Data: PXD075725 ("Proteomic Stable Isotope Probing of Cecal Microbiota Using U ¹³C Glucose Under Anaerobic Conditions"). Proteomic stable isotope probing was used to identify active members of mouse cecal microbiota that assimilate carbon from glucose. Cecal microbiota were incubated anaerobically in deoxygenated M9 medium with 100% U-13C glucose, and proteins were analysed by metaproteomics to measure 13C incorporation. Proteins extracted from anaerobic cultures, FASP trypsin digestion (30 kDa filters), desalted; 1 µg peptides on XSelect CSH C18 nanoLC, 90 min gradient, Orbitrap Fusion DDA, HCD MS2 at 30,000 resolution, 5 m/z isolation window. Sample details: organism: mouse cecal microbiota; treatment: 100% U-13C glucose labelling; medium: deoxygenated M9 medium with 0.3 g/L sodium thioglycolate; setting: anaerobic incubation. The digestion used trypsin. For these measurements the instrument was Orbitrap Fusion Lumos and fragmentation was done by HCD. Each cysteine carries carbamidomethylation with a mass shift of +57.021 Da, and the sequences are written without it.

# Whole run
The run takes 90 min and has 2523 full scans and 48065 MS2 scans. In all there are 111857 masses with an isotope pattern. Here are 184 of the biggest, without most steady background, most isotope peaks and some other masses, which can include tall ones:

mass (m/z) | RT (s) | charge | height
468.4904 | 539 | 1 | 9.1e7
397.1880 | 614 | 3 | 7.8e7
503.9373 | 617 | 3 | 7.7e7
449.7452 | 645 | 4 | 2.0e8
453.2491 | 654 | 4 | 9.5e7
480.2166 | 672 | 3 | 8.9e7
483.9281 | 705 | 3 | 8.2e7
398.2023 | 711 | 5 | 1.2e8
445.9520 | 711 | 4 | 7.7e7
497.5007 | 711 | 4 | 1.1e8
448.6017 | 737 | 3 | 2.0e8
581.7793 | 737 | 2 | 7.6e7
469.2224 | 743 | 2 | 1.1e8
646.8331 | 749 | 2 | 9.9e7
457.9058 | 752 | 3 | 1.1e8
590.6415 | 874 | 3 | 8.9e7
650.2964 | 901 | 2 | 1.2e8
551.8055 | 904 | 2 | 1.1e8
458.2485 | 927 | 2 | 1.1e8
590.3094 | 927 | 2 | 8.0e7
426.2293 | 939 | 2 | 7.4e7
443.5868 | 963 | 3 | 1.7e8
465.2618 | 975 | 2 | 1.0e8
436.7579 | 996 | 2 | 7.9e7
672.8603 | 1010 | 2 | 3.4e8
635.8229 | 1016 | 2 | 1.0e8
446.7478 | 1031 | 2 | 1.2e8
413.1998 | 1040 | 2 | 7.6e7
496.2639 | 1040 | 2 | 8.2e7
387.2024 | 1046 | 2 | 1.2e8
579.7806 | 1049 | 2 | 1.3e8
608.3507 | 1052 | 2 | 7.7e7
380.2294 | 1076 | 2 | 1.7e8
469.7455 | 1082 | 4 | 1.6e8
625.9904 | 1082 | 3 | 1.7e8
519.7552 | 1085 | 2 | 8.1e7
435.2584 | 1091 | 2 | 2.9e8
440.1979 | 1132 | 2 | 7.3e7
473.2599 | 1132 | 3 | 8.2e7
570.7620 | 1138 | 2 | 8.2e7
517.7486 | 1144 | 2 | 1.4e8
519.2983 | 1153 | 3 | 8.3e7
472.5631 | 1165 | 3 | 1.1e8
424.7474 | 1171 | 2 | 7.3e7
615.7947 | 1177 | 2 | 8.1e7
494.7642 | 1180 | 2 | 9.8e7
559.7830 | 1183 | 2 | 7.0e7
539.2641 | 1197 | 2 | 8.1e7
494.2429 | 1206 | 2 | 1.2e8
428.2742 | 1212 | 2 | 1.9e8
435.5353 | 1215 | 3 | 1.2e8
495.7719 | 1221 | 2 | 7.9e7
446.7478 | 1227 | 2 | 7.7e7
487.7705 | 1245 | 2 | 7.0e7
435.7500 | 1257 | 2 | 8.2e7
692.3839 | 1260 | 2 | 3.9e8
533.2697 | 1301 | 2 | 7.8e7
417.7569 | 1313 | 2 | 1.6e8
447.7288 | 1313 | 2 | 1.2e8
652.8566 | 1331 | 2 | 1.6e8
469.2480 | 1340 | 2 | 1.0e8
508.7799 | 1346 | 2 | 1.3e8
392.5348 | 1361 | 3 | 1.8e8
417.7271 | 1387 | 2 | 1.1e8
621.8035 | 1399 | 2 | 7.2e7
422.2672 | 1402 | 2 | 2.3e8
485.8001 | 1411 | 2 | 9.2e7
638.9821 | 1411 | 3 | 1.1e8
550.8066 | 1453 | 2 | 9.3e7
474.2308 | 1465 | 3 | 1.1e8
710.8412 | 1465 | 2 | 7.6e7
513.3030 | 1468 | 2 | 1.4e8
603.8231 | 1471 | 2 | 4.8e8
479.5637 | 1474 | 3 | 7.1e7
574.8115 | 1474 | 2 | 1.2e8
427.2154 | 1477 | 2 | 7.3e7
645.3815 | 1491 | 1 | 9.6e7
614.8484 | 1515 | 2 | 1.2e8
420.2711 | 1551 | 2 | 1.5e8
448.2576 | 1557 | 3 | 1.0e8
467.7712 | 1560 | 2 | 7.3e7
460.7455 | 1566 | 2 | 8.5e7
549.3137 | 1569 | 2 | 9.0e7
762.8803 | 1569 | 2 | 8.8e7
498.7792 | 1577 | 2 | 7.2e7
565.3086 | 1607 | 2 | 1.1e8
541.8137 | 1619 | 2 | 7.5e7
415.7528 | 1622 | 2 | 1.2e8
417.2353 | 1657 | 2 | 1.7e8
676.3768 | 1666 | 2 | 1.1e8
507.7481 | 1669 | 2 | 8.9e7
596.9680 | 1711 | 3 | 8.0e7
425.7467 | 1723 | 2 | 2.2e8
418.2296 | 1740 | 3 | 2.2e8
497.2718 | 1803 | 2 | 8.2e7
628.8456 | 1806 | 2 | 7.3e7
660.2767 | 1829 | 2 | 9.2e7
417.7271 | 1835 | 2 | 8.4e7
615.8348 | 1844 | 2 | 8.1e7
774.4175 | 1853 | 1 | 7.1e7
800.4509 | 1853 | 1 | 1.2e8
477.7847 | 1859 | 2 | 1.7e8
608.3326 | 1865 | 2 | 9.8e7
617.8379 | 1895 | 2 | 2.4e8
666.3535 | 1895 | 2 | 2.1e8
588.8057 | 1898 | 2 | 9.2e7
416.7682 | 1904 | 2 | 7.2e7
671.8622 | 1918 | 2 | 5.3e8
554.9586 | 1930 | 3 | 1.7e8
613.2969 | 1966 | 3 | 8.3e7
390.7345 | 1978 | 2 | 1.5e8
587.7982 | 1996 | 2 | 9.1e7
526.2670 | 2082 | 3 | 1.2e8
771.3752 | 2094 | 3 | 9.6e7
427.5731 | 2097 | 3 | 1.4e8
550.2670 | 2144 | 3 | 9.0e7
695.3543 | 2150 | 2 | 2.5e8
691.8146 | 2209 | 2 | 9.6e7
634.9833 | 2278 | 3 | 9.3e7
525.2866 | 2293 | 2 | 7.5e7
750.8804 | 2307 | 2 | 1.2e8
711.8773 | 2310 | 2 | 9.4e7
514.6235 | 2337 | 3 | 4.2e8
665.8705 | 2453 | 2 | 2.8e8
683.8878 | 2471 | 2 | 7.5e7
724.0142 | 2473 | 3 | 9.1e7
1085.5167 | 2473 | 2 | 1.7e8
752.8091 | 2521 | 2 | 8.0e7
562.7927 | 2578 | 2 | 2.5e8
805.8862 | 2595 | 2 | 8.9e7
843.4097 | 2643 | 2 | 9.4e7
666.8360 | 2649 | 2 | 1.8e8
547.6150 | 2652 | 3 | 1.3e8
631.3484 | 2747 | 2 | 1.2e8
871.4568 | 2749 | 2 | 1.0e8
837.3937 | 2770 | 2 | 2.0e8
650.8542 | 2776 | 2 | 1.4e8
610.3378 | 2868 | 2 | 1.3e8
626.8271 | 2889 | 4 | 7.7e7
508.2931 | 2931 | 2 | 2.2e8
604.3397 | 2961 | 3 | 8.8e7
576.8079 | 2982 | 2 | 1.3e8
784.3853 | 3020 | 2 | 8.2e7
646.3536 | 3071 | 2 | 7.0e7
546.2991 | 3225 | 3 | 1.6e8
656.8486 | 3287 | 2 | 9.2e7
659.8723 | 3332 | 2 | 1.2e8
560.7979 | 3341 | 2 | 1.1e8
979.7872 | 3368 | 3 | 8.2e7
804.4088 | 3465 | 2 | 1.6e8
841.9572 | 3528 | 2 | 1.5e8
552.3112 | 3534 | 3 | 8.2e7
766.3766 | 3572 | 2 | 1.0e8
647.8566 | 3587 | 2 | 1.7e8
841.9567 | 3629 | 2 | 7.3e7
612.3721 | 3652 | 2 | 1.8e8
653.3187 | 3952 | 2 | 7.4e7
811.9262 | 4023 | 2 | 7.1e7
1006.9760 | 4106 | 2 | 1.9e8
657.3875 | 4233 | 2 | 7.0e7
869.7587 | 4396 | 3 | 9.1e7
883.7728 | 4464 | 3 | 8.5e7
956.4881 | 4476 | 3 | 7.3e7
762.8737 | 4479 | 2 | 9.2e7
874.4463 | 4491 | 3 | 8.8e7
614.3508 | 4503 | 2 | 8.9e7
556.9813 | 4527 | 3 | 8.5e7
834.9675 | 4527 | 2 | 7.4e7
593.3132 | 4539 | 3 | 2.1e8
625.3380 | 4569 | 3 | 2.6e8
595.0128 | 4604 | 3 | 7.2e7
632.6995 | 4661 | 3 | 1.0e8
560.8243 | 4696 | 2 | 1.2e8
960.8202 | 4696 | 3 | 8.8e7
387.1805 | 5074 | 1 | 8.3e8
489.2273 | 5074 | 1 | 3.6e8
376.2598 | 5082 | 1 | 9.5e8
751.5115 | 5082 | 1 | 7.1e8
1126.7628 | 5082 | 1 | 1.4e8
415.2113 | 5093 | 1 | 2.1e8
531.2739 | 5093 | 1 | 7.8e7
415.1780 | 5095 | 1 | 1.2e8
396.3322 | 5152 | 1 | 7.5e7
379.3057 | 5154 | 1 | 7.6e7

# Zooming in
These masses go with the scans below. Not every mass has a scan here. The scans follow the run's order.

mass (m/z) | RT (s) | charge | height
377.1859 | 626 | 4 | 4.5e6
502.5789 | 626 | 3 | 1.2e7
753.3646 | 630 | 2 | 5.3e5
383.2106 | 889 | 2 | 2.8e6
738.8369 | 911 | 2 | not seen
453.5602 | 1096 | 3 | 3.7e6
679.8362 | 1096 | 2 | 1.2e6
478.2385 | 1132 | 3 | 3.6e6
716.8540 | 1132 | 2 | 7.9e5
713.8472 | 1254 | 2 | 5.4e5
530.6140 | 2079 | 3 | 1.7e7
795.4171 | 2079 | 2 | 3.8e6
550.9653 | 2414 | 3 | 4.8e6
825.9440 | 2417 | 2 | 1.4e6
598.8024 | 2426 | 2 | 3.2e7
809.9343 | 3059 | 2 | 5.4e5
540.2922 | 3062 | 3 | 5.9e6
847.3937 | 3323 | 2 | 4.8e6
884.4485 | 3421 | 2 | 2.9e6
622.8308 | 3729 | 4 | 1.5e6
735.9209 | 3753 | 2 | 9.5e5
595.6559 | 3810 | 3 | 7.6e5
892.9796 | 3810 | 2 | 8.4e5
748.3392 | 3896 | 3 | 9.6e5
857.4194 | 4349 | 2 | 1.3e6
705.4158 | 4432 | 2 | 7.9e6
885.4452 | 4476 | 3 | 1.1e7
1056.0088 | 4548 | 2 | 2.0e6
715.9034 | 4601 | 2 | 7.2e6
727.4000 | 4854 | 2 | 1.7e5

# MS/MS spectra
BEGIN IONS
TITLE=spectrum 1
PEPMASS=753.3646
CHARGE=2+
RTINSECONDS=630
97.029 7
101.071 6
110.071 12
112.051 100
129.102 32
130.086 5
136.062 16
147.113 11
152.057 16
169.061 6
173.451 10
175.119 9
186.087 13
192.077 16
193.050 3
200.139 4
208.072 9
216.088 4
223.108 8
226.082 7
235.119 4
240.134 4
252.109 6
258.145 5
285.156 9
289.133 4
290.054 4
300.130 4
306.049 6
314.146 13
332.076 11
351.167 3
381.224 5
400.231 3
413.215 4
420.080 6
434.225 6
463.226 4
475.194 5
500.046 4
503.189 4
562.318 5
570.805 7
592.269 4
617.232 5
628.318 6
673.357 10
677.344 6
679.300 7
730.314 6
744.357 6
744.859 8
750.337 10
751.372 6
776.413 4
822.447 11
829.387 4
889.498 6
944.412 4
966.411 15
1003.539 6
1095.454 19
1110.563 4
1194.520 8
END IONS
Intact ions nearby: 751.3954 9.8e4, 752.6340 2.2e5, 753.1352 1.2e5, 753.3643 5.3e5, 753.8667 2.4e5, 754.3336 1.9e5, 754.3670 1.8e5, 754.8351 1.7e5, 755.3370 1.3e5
Call: SYDHNLVDKSAEK
How sure: 99%
Peak identities: y1-18 at 129.102; Imm-H at 110.071; y1 at 147.113; a2 at 223.108; prec-17^2+ at 744.859; y10^2+ at 570.805; b6 at 730.314; prec-18^2+ at 744.357; y11^2+ at 628.318; y9 at 1003.539; y4 at 434.225; y8 at 889.498; y6 at 677.344; y5 at 562.318; y2-18 at 258.145; y1-17 at 130.086; b5 at 617.232; a4 at 475.194; y7 at 776.413; b8 at 944.412; b7 at 829.387; b4 at 503.189

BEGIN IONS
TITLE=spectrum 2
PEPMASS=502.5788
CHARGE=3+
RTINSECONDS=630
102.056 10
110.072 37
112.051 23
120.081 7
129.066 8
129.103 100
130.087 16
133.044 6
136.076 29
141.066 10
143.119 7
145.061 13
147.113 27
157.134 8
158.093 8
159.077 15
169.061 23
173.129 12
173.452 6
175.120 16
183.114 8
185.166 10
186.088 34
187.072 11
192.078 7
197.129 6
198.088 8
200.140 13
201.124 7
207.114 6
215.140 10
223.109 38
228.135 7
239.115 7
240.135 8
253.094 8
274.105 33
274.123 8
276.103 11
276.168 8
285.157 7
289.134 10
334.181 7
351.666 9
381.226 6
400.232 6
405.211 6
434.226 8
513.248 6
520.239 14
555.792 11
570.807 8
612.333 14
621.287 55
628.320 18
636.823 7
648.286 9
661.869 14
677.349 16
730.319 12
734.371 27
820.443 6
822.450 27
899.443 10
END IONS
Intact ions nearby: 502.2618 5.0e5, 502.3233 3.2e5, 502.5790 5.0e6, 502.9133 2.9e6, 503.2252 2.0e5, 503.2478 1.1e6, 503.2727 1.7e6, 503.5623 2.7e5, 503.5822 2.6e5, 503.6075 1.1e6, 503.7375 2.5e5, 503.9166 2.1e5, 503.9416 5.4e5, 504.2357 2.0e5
Same neutral mass as scan 1, in a different charge state and at about the same time. Recurring here: scan 1's b6, y1, y4, y6, y10^2+ and y11^2+.
Call: SYDHNLVDKSAEK
How sure: 99%
Peak identities: y1-18 at 129.103; a2 at 223.109; Imm-H at 110.072; Imm-Y at 136.076; y1 at 147.113; y11^2+ at 628.320; y1-17 at 130.087; y6 at 677.349; b6 at 730.319; Imm-E at 102.056; y4 at 434.226; y10^2+ at 570.807

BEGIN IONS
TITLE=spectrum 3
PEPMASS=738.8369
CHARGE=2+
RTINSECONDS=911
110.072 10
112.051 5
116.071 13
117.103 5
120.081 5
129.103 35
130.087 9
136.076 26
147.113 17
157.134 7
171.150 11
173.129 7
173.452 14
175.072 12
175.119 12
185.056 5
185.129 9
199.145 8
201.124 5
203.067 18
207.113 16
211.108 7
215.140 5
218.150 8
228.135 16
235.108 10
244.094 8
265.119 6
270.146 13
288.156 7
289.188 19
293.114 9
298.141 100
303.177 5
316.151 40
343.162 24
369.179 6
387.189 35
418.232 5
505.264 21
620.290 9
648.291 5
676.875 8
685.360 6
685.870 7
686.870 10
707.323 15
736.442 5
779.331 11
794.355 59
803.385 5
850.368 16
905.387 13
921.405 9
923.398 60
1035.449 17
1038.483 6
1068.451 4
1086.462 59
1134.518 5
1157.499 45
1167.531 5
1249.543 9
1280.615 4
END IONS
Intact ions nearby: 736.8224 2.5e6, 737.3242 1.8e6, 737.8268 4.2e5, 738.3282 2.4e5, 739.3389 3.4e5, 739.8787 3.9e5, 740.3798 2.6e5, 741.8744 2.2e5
Call: VQDVNAAMNQCAR
How sure: 90%
Peak identities: b3 at 343.162; y9 at 1035.449; b2 at 228.135; y7 at 850.368; y1 at 175.119; y6 at 779.331; y8 at 921.405; y11 at 1249.543; b2-17 at 211.108; y5 at 648.291; y10 at 1134.518

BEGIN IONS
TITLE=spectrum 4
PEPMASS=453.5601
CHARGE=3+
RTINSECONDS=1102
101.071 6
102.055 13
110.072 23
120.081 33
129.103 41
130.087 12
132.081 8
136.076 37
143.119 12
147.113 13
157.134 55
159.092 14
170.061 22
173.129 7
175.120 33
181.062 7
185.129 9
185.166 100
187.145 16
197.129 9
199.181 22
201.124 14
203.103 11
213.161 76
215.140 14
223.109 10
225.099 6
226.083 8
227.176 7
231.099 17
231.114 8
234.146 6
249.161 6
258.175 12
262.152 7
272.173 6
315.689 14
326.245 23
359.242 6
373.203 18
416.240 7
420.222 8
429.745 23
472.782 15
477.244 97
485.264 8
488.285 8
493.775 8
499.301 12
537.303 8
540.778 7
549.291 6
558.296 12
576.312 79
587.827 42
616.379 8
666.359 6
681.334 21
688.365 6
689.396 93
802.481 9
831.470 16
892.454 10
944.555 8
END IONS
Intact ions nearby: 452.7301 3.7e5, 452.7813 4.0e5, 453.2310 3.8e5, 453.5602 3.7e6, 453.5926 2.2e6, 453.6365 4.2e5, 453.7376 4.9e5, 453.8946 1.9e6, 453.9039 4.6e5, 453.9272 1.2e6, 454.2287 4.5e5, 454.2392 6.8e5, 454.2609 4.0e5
Call: ENEQLDDALRR
How sure: 90%
Peak identities: y1 at 175.120; y7^2+ at 429.745; y6^2+ at 373.203; y5^2+ at 315.689; a1 at 102.055; y4^2+ at 258.175; y9^2+ at 558.296; y8^2+ at 493.775; y8-17^2+ at 485.264; b2-18 at 226.083; Imm-Q at 101.071; y9-18^2+ at 549.291

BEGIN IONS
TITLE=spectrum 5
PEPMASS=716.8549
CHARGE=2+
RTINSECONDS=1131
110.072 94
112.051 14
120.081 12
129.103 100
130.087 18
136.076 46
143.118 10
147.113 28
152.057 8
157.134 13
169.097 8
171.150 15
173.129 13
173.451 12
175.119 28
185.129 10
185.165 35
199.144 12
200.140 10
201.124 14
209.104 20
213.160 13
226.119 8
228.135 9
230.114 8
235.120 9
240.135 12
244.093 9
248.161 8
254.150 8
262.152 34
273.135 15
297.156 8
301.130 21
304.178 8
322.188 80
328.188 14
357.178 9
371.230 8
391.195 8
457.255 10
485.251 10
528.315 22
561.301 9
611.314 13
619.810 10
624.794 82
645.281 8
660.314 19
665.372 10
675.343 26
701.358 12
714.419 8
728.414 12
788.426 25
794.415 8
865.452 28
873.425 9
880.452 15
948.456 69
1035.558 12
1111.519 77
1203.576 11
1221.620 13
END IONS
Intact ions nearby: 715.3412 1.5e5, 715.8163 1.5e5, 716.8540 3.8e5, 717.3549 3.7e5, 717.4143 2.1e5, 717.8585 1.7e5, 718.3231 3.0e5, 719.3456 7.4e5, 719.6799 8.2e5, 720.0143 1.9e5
Call: IAHYCINAVESR
How sure: 99%
Peak identities: Imm-H at 110.072; y10^2+ at 624.794; b3 at 322.188; y9 at 1111.519; y8 at 948.456; Imm-Y at 136.076; y2 at 262.152; y1 at 175.119; y6 at 675.343; y7 at 788.426; int. HY at 301.130; int. AH at 209.104; y11^2+ at 660.314; int. HY-28 at 273.135; a2 at 157.134; a4 at 457.255; b2 at 185.129; b4 at 485.251; int. IN-28 at 200.140; y5 at 561.301; int. IN at 228.135; b3-18 at 304.178; b5 at 645.281; y3 at 391.195

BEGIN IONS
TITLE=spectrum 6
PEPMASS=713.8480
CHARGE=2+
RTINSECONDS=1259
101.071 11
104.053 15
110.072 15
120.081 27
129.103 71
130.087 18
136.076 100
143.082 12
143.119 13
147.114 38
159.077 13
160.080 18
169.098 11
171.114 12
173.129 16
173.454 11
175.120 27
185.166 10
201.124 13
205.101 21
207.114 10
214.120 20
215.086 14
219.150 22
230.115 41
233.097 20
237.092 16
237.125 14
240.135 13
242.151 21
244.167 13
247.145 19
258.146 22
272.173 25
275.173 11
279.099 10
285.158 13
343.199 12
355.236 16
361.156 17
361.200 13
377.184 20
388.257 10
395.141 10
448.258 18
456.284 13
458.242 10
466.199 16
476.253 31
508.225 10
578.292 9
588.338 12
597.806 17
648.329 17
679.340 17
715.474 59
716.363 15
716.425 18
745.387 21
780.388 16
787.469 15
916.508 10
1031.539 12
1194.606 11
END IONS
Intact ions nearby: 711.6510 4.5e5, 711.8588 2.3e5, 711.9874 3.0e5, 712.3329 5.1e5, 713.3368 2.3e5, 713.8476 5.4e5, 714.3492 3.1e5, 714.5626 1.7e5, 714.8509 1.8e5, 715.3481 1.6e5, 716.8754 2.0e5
Call: MTYDEAKAEIQK
How sure: 99%
Peak identities: Imm-Y at 136.076; y1-18 at 129.103; y1 at 147.114; y2-17 at 258.146; a2 at 205.101; b2 at 233.097; y1-17 at 130.087; y11^2+ at 648.329; y10^2+ at 597.806; y7 at 787.469; Imm-M at 104.053; b2-18 at 215.086; y5 at 588.338; y9 at 1031.539; y2 at 275.173; y10 at 1194.606; Imm-Q at 101.071; y3 at 388.257; y8 at 916.508

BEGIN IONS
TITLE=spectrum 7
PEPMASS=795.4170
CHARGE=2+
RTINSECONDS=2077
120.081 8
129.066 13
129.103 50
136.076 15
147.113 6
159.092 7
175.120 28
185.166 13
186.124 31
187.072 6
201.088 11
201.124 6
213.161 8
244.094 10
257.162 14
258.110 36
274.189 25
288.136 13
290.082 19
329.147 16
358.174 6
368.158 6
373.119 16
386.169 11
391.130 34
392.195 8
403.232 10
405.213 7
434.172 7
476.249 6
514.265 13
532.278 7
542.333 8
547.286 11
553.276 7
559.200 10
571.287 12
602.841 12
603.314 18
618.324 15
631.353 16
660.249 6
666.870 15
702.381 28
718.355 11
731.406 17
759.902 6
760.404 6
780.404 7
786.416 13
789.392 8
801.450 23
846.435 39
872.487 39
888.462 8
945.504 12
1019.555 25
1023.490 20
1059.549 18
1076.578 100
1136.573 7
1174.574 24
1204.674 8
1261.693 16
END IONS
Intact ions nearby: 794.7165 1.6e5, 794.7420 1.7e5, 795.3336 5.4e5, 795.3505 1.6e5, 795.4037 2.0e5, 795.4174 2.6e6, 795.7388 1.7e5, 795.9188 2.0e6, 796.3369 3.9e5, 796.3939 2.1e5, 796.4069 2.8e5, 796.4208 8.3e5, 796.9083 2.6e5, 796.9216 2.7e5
Call: AGEAGKGFAVVAEEVR
How sure: 90%
Peak identities: y10 at 1076.578; y8 at 872.487; b3 at 258.110; int. GK at 186.124; y1 at 175.120; y6 at 702.381; y2 at 274.189; y9 at 1019.555; y7 at 801.450; y5 at 603.314; y10-17 at 1059.549; b4 at 329.147; y12^2+ at 631.353; y12 at 1261.693; y13^2+ at 666.870; y2-17 at 257.162; b6 at 514.265; b2 at 129.066; prec-18^2+ at 786.416; y11^2+ at 602.841; b7 at 571.287; b8 at 718.355; int. EA at 201.088; b5 at 386.169; y3 at 403.232; y11 at 1204.674; b10 at 888.462; Imm-F at 120.081; b9 at 789.392; y4 at 532.278; b7-18 at 553.276; b5-18 at 368.158; y15^2+ 13C at 760.404; y15^2+ at 759.902; a5 at 358.174; int. GE at 187.072

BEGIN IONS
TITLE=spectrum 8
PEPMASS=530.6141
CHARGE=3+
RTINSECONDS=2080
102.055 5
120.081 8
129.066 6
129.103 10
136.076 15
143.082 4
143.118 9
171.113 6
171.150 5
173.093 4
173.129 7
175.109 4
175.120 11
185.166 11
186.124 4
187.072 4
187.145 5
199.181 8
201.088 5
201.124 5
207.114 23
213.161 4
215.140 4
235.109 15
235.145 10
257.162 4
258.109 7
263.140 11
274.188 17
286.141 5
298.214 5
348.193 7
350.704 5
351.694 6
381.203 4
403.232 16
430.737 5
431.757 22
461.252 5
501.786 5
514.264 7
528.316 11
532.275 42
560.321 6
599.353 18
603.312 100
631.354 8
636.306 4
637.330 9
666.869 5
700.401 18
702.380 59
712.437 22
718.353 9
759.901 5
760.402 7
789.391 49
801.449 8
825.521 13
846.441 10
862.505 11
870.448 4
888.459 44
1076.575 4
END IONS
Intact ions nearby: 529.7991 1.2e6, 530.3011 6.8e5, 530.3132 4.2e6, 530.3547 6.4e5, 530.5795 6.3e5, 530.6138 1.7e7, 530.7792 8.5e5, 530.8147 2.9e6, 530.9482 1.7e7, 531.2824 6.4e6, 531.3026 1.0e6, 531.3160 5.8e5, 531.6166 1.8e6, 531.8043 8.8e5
The same neutral mass as scan 7, at another charge and at about the same time. Recurring here: scan 7's y4, y5, y6, y7, y10, y12^2+, y13^2+ and y15^2+.
Call: AGEAGKGFAVVAEEVR
How sure: 90%
Peak identities: y5 at 603.312; y6 at 702.380; b9 at 789.391; b10 at 888.459; y4 at 532.275; y2 at 274.188; y3 at 403.232; y1 at 175.120; b8 at 718.353; int. AV-28 at 143.118; y7 at 801.449; Imm-F at 120.081; y12^2+ at 631.354; b6 at 514.264; y15^2+ 13C at 760.402; b3 at 258.109; int. AV at 171.113; b2 at 129.066; y6^2+ at 351.694; Imm-E at 102.055; int. EA at 201.088; y13^2+ at 666.869; y15^2+ at 759.901; int. GE at 187.072; int. EA-28 at 173.093; y10 at 1076.575; y2-17 at 257.162; int. GK at 186.124; b10-18 at 870.448

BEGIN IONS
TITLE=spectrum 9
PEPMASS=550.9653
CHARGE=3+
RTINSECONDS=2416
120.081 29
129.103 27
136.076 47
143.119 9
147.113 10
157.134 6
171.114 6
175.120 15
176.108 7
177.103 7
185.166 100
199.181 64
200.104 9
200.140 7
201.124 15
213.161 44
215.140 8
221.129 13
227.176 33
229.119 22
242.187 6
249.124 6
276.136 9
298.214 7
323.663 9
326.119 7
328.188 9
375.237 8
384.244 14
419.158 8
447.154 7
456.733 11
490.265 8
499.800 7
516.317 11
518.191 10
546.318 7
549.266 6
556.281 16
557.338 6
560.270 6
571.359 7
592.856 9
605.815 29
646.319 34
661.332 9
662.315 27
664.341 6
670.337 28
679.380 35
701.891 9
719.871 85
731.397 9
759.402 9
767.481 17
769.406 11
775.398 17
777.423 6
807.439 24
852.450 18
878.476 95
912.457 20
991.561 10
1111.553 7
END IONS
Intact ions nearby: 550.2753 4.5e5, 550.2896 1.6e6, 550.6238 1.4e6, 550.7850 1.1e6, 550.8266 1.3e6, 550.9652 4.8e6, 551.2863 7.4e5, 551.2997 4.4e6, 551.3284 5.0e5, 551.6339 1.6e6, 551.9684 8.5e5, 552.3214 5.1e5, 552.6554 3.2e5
Call: LVVEVAQHLGDDTVR
How sure: 99%
Peak identities: a2 at 185.166; y13^2+ at 719.871; b2 at 213.161; y11^2+ at 605.815; y12^2+ at 670.337; y6 at 662.315; y8 at 912.457; y7 at 775.398; y10^2+ at 556.281; y1 at 175.120; y14^2+ at 769.406; y8^2+ at 456.733; int. VVE at 328.188; y12-18^2+ at 661.332; y3 at 375.237; y4 at 490.265; y10 at 1111.553

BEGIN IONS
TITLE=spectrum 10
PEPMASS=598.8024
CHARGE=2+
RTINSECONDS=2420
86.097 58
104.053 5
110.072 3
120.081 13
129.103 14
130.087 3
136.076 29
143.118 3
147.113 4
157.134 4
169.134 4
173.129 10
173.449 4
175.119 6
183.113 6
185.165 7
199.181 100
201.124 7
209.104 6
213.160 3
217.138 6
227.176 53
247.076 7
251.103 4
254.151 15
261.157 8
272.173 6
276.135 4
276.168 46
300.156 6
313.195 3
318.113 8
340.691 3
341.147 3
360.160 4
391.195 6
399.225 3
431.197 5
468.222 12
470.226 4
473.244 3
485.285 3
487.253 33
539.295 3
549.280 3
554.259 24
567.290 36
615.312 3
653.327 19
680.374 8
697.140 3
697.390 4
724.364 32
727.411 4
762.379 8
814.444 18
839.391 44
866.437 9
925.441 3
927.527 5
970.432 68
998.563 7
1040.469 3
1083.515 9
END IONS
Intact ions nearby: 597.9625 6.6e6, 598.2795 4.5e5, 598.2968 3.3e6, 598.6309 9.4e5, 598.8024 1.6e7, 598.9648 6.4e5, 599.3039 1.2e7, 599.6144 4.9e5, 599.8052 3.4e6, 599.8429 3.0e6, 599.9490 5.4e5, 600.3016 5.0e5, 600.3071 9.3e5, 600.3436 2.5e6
Call: ILMDAVYDTR
How sure: 99%
Peak identities: a2 at 199.181; y8 at 970.432; Imm-L/I at 86.097; b2 at 227.176; y2 at 276.168; y7 at 839.391; y6 at 724.364; Imm-Y at 136.076; y4 at 554.259; y5 at 653.327; y9 at 1083.515; int. MDA at 318.113; int. MD at 247.076; y3 at 391.195; y1 at 175.119; int. LMDA at 431.197; Imm-M at 104.053; int. LMD at 360.160; b4 at 473.244
Further peaks fit a co-eluting peptide: HASTAVIADYFQPENK, charge 3, m/z 597.63; its peaks: y1 at 147.113; b2 at 209.104; y2 at 261.157; b5 at 468.222; y4 at 487.253; b6 at 567.290; y5 at 615.312; b7 at 680.374; y6 at 762.379; b9 at 866.437; y7 at 925.441; y8 at 1040.469

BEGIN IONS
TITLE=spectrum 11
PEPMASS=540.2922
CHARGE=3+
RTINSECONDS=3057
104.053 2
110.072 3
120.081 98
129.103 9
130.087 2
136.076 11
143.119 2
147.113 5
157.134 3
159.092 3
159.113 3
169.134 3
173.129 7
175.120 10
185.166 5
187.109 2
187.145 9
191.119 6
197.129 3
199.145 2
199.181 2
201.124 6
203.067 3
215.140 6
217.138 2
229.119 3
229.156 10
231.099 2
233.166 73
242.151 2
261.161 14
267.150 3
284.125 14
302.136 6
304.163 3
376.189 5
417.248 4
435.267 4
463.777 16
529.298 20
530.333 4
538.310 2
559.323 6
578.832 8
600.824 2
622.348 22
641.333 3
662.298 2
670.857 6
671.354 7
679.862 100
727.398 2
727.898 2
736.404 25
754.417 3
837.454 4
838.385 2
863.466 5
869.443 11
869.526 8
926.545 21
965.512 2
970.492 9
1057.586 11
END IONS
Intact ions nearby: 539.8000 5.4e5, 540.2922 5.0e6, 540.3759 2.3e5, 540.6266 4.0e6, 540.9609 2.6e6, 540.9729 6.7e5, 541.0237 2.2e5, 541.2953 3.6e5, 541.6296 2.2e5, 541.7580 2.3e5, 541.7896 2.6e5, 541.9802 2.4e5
Call: FLDSVMGPNKLIER
How sure: 99%
Peak identities: y12^2+ at 679.862; Imm-F at 120.081; a2 at 233.166; y13^2+ at 736.404; y11^2+ at 622.348; y8 at 926.545; y9^2+ at 529.298; y8^2+ at 463.777; int. DSV-18 at 284.125; b2 at 261.161; y9 at 1057.586; y1 at 175.120; y10^2+ at 578.832; y7 at 869.526; y12-17^2+ at 671.354; int. DSV at 302.136; int. LD-28 at 201.124; y12-18^2+ at 670.857; b3 at 376.189; y4 at 530.333; y7^2+ at 435.267; y3 at 417.248; int. SV-28 at 159.113; int. DS at 203.067; int. LD at 229.119; y2 at 304.163; int. SV at 187.109; Imm-M at 104.053; y13-17^2+ at 727.898; y13-18^2+ at 727.398

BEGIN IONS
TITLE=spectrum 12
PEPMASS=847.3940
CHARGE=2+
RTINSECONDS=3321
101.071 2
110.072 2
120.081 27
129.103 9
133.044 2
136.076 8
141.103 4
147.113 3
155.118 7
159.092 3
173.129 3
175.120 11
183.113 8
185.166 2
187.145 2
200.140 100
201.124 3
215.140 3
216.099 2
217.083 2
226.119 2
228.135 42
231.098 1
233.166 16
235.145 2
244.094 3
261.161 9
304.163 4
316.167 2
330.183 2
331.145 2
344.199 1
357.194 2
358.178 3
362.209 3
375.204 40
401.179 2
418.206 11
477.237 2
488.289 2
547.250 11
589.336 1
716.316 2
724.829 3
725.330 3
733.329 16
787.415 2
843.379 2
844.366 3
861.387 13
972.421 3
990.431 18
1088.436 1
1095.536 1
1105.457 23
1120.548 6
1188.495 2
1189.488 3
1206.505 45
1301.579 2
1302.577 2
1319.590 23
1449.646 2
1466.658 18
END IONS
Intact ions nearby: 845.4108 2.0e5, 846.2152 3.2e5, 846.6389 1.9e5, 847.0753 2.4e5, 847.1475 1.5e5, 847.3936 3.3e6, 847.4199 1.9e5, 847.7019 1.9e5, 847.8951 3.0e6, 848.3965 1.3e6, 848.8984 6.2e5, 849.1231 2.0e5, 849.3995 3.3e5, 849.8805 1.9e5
Call: NIFLTDEQWENER
How sure: 99%
Peak identities: a2 at 200.140; y9 at 1206.505; b2 at 228.135; b3 at 375.204; Imm-F at 120.081; y10 at 1319.590; y8 at 1105.457; y11 at 1466.658; y7 at 990.431; y5 at 733.329; int. IF-28 at 233.166; y6 at 861.387; y1 at 175.120; y3 at 418.206; y4 at 547.250; int. IF at 261.161; y2 at 304.163; y9-17 at 1189.488; int. LT at 215.140; y11-18^2+ 13C at 725.330; y7-18 at 972.421; int. FLT at 362.209; y11-18^2+ at 724.829; b3-17 at 358.178; Imm-W at 159.092; y6-17 at 844.366; int. EN at 244.094; y10-18 13C at 1302.577; b4 at 488.289; b3-18 at 357.194; y9-18 at 1188.495; int. TD at 217.083; int. LT-28 at 187.145; y10-18 at 1301.579; Imm-Q at 101.071; y6-18 at 843.379; int. EN-28 at 216.099; int. FLTD at 477.237; y11-17 at 1449.646; y3-17 at 401.179; int. FLT-18 at 344.199; b5 at 589.336; y8-17 at 1088.436

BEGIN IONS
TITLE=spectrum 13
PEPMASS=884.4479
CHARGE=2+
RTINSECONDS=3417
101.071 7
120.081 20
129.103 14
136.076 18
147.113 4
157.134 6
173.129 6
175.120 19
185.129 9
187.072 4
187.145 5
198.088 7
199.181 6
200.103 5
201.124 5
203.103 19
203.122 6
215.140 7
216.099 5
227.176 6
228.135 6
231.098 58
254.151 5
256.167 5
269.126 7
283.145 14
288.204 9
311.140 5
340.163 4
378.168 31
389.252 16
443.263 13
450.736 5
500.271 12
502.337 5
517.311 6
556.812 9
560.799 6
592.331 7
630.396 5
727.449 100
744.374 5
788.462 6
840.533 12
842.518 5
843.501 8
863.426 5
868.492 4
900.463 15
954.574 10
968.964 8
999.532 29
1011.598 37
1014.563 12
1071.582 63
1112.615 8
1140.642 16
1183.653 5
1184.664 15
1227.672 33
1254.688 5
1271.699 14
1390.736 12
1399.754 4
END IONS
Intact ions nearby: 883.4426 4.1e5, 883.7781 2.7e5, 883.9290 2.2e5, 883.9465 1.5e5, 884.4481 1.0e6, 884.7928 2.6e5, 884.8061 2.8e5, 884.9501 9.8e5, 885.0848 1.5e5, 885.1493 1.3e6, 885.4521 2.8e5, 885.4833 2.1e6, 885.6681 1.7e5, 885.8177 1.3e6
Call: TEFYSEGNIPLQTLR
How sure: 99%
Peak identities: y6 at 727.449; b2 at 231.098; y9 at 1011.598; y11 at 1227.672; b3 at 378.168; Imm-F at 120.081; a2 at 203.103; y1 at 175.120; Imm-Y at 136.076; y3 at 389.252; y10 at 1140.642; int. FY-28 at 283.145; y7 at 840.533; y12 at 1390.736; y8 at 954.574; y2 at 288.204; int. TL at 215.140; Imm-Q at 101.071; int. NI at 228.135; y4 at 517.311; int. FY at 311.140; int. TL-28 at 187.145; y5 at 630.396; int. EG at 187.072

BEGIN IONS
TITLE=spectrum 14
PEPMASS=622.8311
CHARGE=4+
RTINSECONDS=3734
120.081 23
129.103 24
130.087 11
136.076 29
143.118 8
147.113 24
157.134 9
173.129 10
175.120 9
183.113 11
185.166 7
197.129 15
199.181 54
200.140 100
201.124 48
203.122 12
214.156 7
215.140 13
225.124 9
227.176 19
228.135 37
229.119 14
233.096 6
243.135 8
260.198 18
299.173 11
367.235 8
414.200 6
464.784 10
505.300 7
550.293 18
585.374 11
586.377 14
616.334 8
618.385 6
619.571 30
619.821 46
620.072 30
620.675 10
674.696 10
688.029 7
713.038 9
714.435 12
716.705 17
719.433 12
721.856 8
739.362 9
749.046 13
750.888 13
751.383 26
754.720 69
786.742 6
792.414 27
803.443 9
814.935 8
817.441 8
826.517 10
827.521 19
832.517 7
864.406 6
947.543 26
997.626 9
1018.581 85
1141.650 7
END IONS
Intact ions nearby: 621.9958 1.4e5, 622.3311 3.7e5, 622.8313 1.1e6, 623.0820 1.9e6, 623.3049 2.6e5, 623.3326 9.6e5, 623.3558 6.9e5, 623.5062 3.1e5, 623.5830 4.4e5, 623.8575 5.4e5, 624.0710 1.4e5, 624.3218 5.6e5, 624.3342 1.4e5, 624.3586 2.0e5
Call: ILNSGDFLKGVDDADIADRNLVK
How sure: 90%
Peak identities: y21^3+ at 754.720; a2 at 199.181; y22^3+ at 792.414; y1-18 at 129.103; y1 at 147.113; Imm-F at 120.081; b2 at 227.176; y20^3+ at 716.705; y14^2+ at 750.888; y1-17 at 130.087; y8^2+ at 464.784; y15^2+ at 814.935

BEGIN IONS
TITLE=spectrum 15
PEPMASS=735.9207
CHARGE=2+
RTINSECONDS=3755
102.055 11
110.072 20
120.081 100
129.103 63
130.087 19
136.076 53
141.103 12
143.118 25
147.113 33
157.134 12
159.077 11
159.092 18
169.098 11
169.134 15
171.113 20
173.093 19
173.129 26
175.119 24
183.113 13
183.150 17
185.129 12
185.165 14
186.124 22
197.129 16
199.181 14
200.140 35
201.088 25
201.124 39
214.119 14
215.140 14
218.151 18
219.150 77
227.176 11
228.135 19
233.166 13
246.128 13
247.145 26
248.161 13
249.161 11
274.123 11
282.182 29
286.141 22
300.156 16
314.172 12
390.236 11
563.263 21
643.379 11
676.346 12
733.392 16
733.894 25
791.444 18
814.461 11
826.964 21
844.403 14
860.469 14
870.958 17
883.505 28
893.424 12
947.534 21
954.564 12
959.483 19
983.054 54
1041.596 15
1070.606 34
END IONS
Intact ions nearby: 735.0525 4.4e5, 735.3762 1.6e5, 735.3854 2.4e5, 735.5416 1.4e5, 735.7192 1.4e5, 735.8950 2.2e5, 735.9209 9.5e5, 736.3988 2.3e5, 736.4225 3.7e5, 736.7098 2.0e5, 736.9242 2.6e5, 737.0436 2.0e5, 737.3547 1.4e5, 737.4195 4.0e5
Call: ISVTPIALIGGAACK
How sure: 90%
Peak identities: y1-18 at 129.103; b2 at 201.124; y11 at 1070.606; y1 at 147.113; b3-18 at 282.182; a2 at 173.129; y6 at 563.263; y1-17 at 130.087; y9 at 860.469; b2-18 at 183.113; y7 at 676.346

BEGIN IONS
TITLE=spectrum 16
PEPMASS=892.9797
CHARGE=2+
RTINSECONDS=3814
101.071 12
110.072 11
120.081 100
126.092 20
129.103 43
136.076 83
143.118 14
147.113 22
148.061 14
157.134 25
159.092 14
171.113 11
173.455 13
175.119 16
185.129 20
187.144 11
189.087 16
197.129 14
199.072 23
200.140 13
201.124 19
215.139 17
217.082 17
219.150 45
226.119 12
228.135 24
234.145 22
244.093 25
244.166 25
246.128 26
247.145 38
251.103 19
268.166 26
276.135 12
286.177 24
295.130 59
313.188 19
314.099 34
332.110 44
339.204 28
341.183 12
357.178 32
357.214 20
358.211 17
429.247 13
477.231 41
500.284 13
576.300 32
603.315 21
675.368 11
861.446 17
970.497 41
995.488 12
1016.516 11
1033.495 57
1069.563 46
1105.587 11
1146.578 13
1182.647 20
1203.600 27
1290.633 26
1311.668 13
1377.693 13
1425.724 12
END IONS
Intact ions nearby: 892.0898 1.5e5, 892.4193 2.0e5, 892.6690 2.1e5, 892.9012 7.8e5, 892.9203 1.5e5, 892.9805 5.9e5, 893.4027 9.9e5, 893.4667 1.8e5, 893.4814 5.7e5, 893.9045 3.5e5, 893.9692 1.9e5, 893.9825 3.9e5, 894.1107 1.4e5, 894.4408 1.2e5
Call: FVINEIVNQDLAANPK
How sure: 99%
Peak identities: Imm-F at 120.081; y10 at 1069.563; a2 at 219.150; y1-18 at 129.103; y9 at 970.497; b2 at 247.145; int. INE at 357.178; y2 at 244.166; y1 at 147.113; b5 at 603.315; y11 at 1182.647; y3 at 358.211; y5 at 500.284; y4 at 429.247; Imm-Q at 101.071; y13 at 1425.724; y3-17 at 341.183

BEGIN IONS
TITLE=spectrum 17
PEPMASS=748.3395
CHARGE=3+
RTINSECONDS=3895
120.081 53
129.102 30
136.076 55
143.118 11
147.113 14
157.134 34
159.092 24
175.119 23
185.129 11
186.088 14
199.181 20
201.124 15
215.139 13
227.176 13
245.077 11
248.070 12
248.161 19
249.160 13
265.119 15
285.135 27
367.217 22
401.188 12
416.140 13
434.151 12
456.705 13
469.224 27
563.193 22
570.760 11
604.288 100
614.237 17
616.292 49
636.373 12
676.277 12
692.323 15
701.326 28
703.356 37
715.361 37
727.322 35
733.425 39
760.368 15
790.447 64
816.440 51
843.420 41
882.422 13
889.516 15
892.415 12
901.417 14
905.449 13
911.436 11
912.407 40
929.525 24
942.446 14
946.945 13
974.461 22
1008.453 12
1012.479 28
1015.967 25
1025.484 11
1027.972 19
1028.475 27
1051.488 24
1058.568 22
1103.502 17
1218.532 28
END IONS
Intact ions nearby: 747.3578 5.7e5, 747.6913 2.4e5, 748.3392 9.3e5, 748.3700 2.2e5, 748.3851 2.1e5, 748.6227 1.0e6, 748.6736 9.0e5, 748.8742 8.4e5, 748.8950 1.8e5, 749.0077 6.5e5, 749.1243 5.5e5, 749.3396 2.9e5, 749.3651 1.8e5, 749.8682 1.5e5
Call: CSHGTAIGQLDEMQVFYMR
How sure: 99%
Peak identities: Imm-Y at 136.076; Imm-F at 120.081; y4 at 616.292; y6 at 843.420; b9 at 912.407; y5 at 715.361; b7 at 727.322; y9 at 1218.532; y3 at 469.224; y1 at 175.119; y7 at 974.461; b6 at 614.237; y8 at 1103.502; b9^2+ at 456.705; b2 at 248.070; b10-17 at 1008.453; b10 at 1025.484; b11^2+ at 570.760

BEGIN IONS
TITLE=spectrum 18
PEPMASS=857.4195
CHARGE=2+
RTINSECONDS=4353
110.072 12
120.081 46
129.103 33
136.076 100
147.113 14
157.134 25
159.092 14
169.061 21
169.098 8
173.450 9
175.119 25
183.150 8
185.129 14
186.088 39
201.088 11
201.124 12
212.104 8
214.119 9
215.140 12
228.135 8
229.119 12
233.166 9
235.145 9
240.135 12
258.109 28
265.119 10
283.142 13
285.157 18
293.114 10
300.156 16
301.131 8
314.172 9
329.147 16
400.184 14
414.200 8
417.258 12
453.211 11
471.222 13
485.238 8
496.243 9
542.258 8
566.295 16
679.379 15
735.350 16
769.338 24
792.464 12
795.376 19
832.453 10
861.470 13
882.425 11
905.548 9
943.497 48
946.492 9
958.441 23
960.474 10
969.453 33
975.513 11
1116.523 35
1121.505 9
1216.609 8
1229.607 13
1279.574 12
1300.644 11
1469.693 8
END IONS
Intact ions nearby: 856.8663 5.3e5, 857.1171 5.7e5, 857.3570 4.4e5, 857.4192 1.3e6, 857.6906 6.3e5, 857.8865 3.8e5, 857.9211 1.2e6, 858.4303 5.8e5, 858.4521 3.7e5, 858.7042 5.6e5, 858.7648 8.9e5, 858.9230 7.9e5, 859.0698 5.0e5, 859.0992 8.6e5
Call: GQVEALFSLSADDFSK
How sure: 99%
Peak identities: Imm-F at 120.081; b2 at 186.088; y10 at 1116.523; y1-18 at 129.103; y9 at 969.453; y7 at 769.338; b2-17 at 169.061; b3 at 285.157; int. VEA at 300.156; y1 at 147.113; y11 at 1229.607; y8 at 882.425; y12 at 1300.644; y4 at 496.243; int. EAL at 314.172; b4 at 414.200; b5 at 485.238

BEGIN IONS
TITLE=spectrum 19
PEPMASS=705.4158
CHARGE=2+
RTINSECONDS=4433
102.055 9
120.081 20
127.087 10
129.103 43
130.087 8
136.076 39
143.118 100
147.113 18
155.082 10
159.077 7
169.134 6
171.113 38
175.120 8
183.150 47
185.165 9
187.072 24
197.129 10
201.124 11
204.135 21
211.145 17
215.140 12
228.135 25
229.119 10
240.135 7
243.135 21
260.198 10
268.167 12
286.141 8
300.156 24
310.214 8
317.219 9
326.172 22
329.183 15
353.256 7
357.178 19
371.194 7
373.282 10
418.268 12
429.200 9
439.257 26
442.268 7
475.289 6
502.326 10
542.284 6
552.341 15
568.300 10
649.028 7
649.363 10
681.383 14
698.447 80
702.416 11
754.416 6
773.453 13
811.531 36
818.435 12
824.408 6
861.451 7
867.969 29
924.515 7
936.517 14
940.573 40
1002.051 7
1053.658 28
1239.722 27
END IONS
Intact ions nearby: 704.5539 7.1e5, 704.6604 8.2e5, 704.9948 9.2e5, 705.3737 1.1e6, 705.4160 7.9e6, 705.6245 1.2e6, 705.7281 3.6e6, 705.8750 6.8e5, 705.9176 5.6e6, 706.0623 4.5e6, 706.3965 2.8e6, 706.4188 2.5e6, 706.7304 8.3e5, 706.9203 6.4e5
Call: AVGELELPVEILK
How sure: 99%
Peak identities: a2 at 143.118; y6 at 698.447; y1-18 at 129.103; y8 at 940.573; b2 at 171.113; y7 at 811.531; y9 at 1053.658; y11 at 1239.722; int. ELPV at 439.257; b3 at 228.135; int. GEL at 300.156; int. PVE at 326.172; b4 at 357.178; y1 at 147.113; int. PVEIL at 552.341; a4 at 329.183; y2 at 260.198; y4 at 502.326; y3 at 373.282; int. GELE at 429.200; Imm-E at 102.055; y1-17 at 130.087; int. VGE at 286.141; int. LPV at 310.214
Further peaks fit a co-eluting peptide: LGPIVEELAEKYAGQVTIGK, charge 3, m/z 705.73; its peaks: y2 at 204.135; b3 at 268.167; y3 at 317.219; y4 at 418.268; y7 at 702.416; y8 at 773.453; y9 at 936.517

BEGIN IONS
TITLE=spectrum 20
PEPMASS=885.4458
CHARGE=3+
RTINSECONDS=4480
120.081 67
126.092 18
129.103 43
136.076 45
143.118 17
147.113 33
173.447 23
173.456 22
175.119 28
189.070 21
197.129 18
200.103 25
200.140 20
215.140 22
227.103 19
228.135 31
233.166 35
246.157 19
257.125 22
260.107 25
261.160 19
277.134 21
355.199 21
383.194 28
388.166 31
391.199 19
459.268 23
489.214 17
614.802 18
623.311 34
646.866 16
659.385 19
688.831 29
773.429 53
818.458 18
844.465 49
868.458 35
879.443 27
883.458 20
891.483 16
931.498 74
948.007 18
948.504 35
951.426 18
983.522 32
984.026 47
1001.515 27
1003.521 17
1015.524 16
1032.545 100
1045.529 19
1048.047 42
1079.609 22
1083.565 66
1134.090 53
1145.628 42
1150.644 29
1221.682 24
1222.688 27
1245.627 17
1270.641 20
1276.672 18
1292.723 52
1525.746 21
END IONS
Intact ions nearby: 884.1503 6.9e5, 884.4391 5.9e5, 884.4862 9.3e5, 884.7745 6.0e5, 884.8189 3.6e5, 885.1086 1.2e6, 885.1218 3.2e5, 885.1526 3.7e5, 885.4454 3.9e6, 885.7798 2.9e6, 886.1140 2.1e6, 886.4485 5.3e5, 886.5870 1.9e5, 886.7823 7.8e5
Call: QAFLDKELNDAMMLTSANSINVAR via the M+2 peak
How sure: 99%
Peak identities: y10 at 1032.545; y9 at 931.498; Imm-F at 120.081; y7 at 773.429; y8 at 844.465; y11 at 1145.628; b11^2+ at 623.311; b12^2+ at 688.831; y1 at 175.119; b2 at 200.103; y4 at 459.268; y6 at 659.385; y2 at 246.157; b11-17^2+ at 614.802; y12 at 1276.672; y10-17 at 1015.524

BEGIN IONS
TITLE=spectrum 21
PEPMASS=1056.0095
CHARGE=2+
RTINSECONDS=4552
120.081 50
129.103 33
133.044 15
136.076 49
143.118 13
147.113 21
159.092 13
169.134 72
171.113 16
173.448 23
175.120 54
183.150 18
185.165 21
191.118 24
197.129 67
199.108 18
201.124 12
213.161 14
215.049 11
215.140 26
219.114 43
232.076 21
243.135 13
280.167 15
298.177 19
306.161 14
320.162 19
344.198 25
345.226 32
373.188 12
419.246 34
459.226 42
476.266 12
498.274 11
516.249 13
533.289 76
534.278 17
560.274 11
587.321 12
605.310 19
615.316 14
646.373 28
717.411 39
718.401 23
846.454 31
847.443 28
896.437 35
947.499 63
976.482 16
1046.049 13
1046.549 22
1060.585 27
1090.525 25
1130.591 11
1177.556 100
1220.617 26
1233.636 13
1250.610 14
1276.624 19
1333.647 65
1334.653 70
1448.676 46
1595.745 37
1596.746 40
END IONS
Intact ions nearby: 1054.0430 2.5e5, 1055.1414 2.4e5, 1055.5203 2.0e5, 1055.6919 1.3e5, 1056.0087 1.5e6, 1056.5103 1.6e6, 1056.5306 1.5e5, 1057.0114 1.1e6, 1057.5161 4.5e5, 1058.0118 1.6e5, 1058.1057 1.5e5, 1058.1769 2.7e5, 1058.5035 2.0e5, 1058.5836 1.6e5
Call: FATPVFDGVSNEELADIMR
How sure: 99%
Peak identities: y10 at 1177.556; y12 13C at 1334.653; y12 at 1333.647; y1 at 175.120; Imm-F at 120.081; y13 at 1448.676; b2 at 219.114; int. PVFD at 459.226; y14 13C at 1596.746; y14 at 1595.745; y16^2+ at 896.437; y3 at 419.246; y7 at 847.443; int. PVF at 344.198; y9 at 1090.525; a2 at 191.118; y6 at 718.401; int. TPV at 298.177; y5 at 605.310; b3 at 320.162; y11 at 1276.624; y4 at 534.278; y8 at 976.482; int. TPV-18 at 280.167; y2 at 306.161; int. PVFDGV at 615.316; int. PVFDG at 516.249; b5-18 at 498.274

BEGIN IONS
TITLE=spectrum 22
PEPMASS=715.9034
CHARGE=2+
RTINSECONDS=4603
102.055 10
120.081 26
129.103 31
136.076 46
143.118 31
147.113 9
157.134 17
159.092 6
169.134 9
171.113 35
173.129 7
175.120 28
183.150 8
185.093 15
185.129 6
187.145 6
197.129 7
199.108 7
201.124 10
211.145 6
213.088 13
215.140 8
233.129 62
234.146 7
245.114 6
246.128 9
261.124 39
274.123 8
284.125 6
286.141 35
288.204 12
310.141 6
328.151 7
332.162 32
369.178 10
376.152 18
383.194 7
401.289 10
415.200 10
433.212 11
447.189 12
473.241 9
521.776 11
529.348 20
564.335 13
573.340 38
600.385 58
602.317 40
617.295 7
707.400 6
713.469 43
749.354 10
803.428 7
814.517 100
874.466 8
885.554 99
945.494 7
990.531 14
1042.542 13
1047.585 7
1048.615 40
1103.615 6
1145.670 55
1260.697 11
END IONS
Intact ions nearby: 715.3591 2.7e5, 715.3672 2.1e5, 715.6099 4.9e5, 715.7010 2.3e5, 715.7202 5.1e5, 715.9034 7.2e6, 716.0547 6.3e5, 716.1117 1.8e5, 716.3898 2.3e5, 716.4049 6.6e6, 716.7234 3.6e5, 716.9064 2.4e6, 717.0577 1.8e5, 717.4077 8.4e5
Call: VADPYATLAQLLR
How sure: 99%
Peak identities: y7 at 814.517; y8 at 885.554; int. PY-28 at 233.129; y5 at 600.385; y10 at 1145.670; Imm-Y at 136.076; y6 at 713.469; y9 at 1048.615; int. PY at 261.124; y10^2+ at 573.340; b2 at 171.113; b3 at 286.141; int. PYA at 332.162; a2 at 143.118; y1 at 175.120; y4 at 529.348; int. DPY at 376.152; int. LA-28 at 157.134; int. DP-28 at 185.093; y10-18^2+ at 564.335; int. DP at 213.088; int. ADPY at 447.189; y2 at 288.204; y11 at 1260.697; int. PYAT at 433.212; y3 at 401.289; int. TL at 215.140; int. TL-18 at 197.129; b6 at 617.295; b4 at 383.194; int. LA at 185.129; prec-17^2+ at 707.400; int. ADP at 284.125; int. TL-28 at 187.145

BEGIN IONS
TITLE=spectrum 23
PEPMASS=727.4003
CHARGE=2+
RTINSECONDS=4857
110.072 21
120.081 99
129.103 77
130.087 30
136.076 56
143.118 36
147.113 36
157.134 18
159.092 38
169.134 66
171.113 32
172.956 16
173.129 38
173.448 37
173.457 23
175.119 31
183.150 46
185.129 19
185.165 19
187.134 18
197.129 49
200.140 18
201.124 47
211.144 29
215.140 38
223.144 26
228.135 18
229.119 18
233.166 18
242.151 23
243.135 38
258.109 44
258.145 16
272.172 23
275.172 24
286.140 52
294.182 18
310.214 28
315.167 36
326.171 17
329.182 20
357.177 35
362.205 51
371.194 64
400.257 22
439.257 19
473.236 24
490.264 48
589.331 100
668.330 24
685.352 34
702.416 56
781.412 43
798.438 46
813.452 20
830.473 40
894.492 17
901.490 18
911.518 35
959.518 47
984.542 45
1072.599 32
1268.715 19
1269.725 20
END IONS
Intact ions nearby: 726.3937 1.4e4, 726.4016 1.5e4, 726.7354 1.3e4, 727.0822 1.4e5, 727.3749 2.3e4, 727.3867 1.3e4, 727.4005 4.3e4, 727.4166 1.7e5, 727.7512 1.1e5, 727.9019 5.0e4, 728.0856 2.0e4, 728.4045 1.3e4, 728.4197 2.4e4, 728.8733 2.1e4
Call: no peptide assigned
Several fragments fit a peptide of similar m/z: ISNIQEILPVLEQIVQSGAK, charge 3, m/z 727.08; its peaks: y1 at 147.113; b2 at 201.124; y3 at 275.172; b3 at 315.167; y4 at 362.205; y5 at 490.264; y6 at 589.331; b6 at 685.352; y7 at 702.416; b7 at 798.438; y8 at 830.473; b8 at 911.518; y9 at 959.518; y10 at 1072.599; y12 at 1268.715

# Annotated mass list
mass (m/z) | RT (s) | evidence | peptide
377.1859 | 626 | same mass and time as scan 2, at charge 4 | SYDHNLVDKSAEK
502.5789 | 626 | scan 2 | SYDHNLVDKSAEK
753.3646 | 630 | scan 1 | SYDHNLVDKSAEK
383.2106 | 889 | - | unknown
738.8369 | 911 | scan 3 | VQDVNAAMNQCAR
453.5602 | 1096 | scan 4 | ENEQLDDALRR
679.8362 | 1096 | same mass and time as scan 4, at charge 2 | ENEQLDDALRR
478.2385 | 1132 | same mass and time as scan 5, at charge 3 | IAHYCINAVESR
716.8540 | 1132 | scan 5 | IAHYCINAVESR
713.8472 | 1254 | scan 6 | MTYDEAKAEIQK
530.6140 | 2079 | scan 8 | AGEAGKGFAVVAEEVR
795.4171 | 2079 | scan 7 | AGEAGKGFAVVAEEVR
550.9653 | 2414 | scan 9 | LVVEVAQHLGDDTVR
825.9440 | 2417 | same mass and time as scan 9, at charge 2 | LVVEVAQHLGDDTVR
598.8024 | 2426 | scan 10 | ILMDAVYDTR
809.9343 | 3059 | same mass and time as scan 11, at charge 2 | FLDSVMGPNKLIER
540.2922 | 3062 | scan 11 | FLDSVMGPNKLIER
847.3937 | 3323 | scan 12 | NIFLTDEQWENER
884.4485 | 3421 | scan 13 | TEFYSEGNIPLQTLR
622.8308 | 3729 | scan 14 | ILNSGDFLKGVDDADIADRNLVK
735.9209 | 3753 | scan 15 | ISVTPIALIGGAACK
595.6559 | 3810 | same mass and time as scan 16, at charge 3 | FVINEIVNQDLAANPK
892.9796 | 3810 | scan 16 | FVINEIVNQDLAANPK
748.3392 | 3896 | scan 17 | CSHGTAIGQLDEMQVFYMR
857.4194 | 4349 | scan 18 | GQVEALFSLSADDFSK
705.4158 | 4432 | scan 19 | AVGELELPVEILK
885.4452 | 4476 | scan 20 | QAFLDKELNDAMMLTSANSINVAR via the M+2 peak
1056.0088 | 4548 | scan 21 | FATPVFDGVSNEELADIMR
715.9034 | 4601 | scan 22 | VADPYATLAQLLR
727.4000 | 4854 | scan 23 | unknown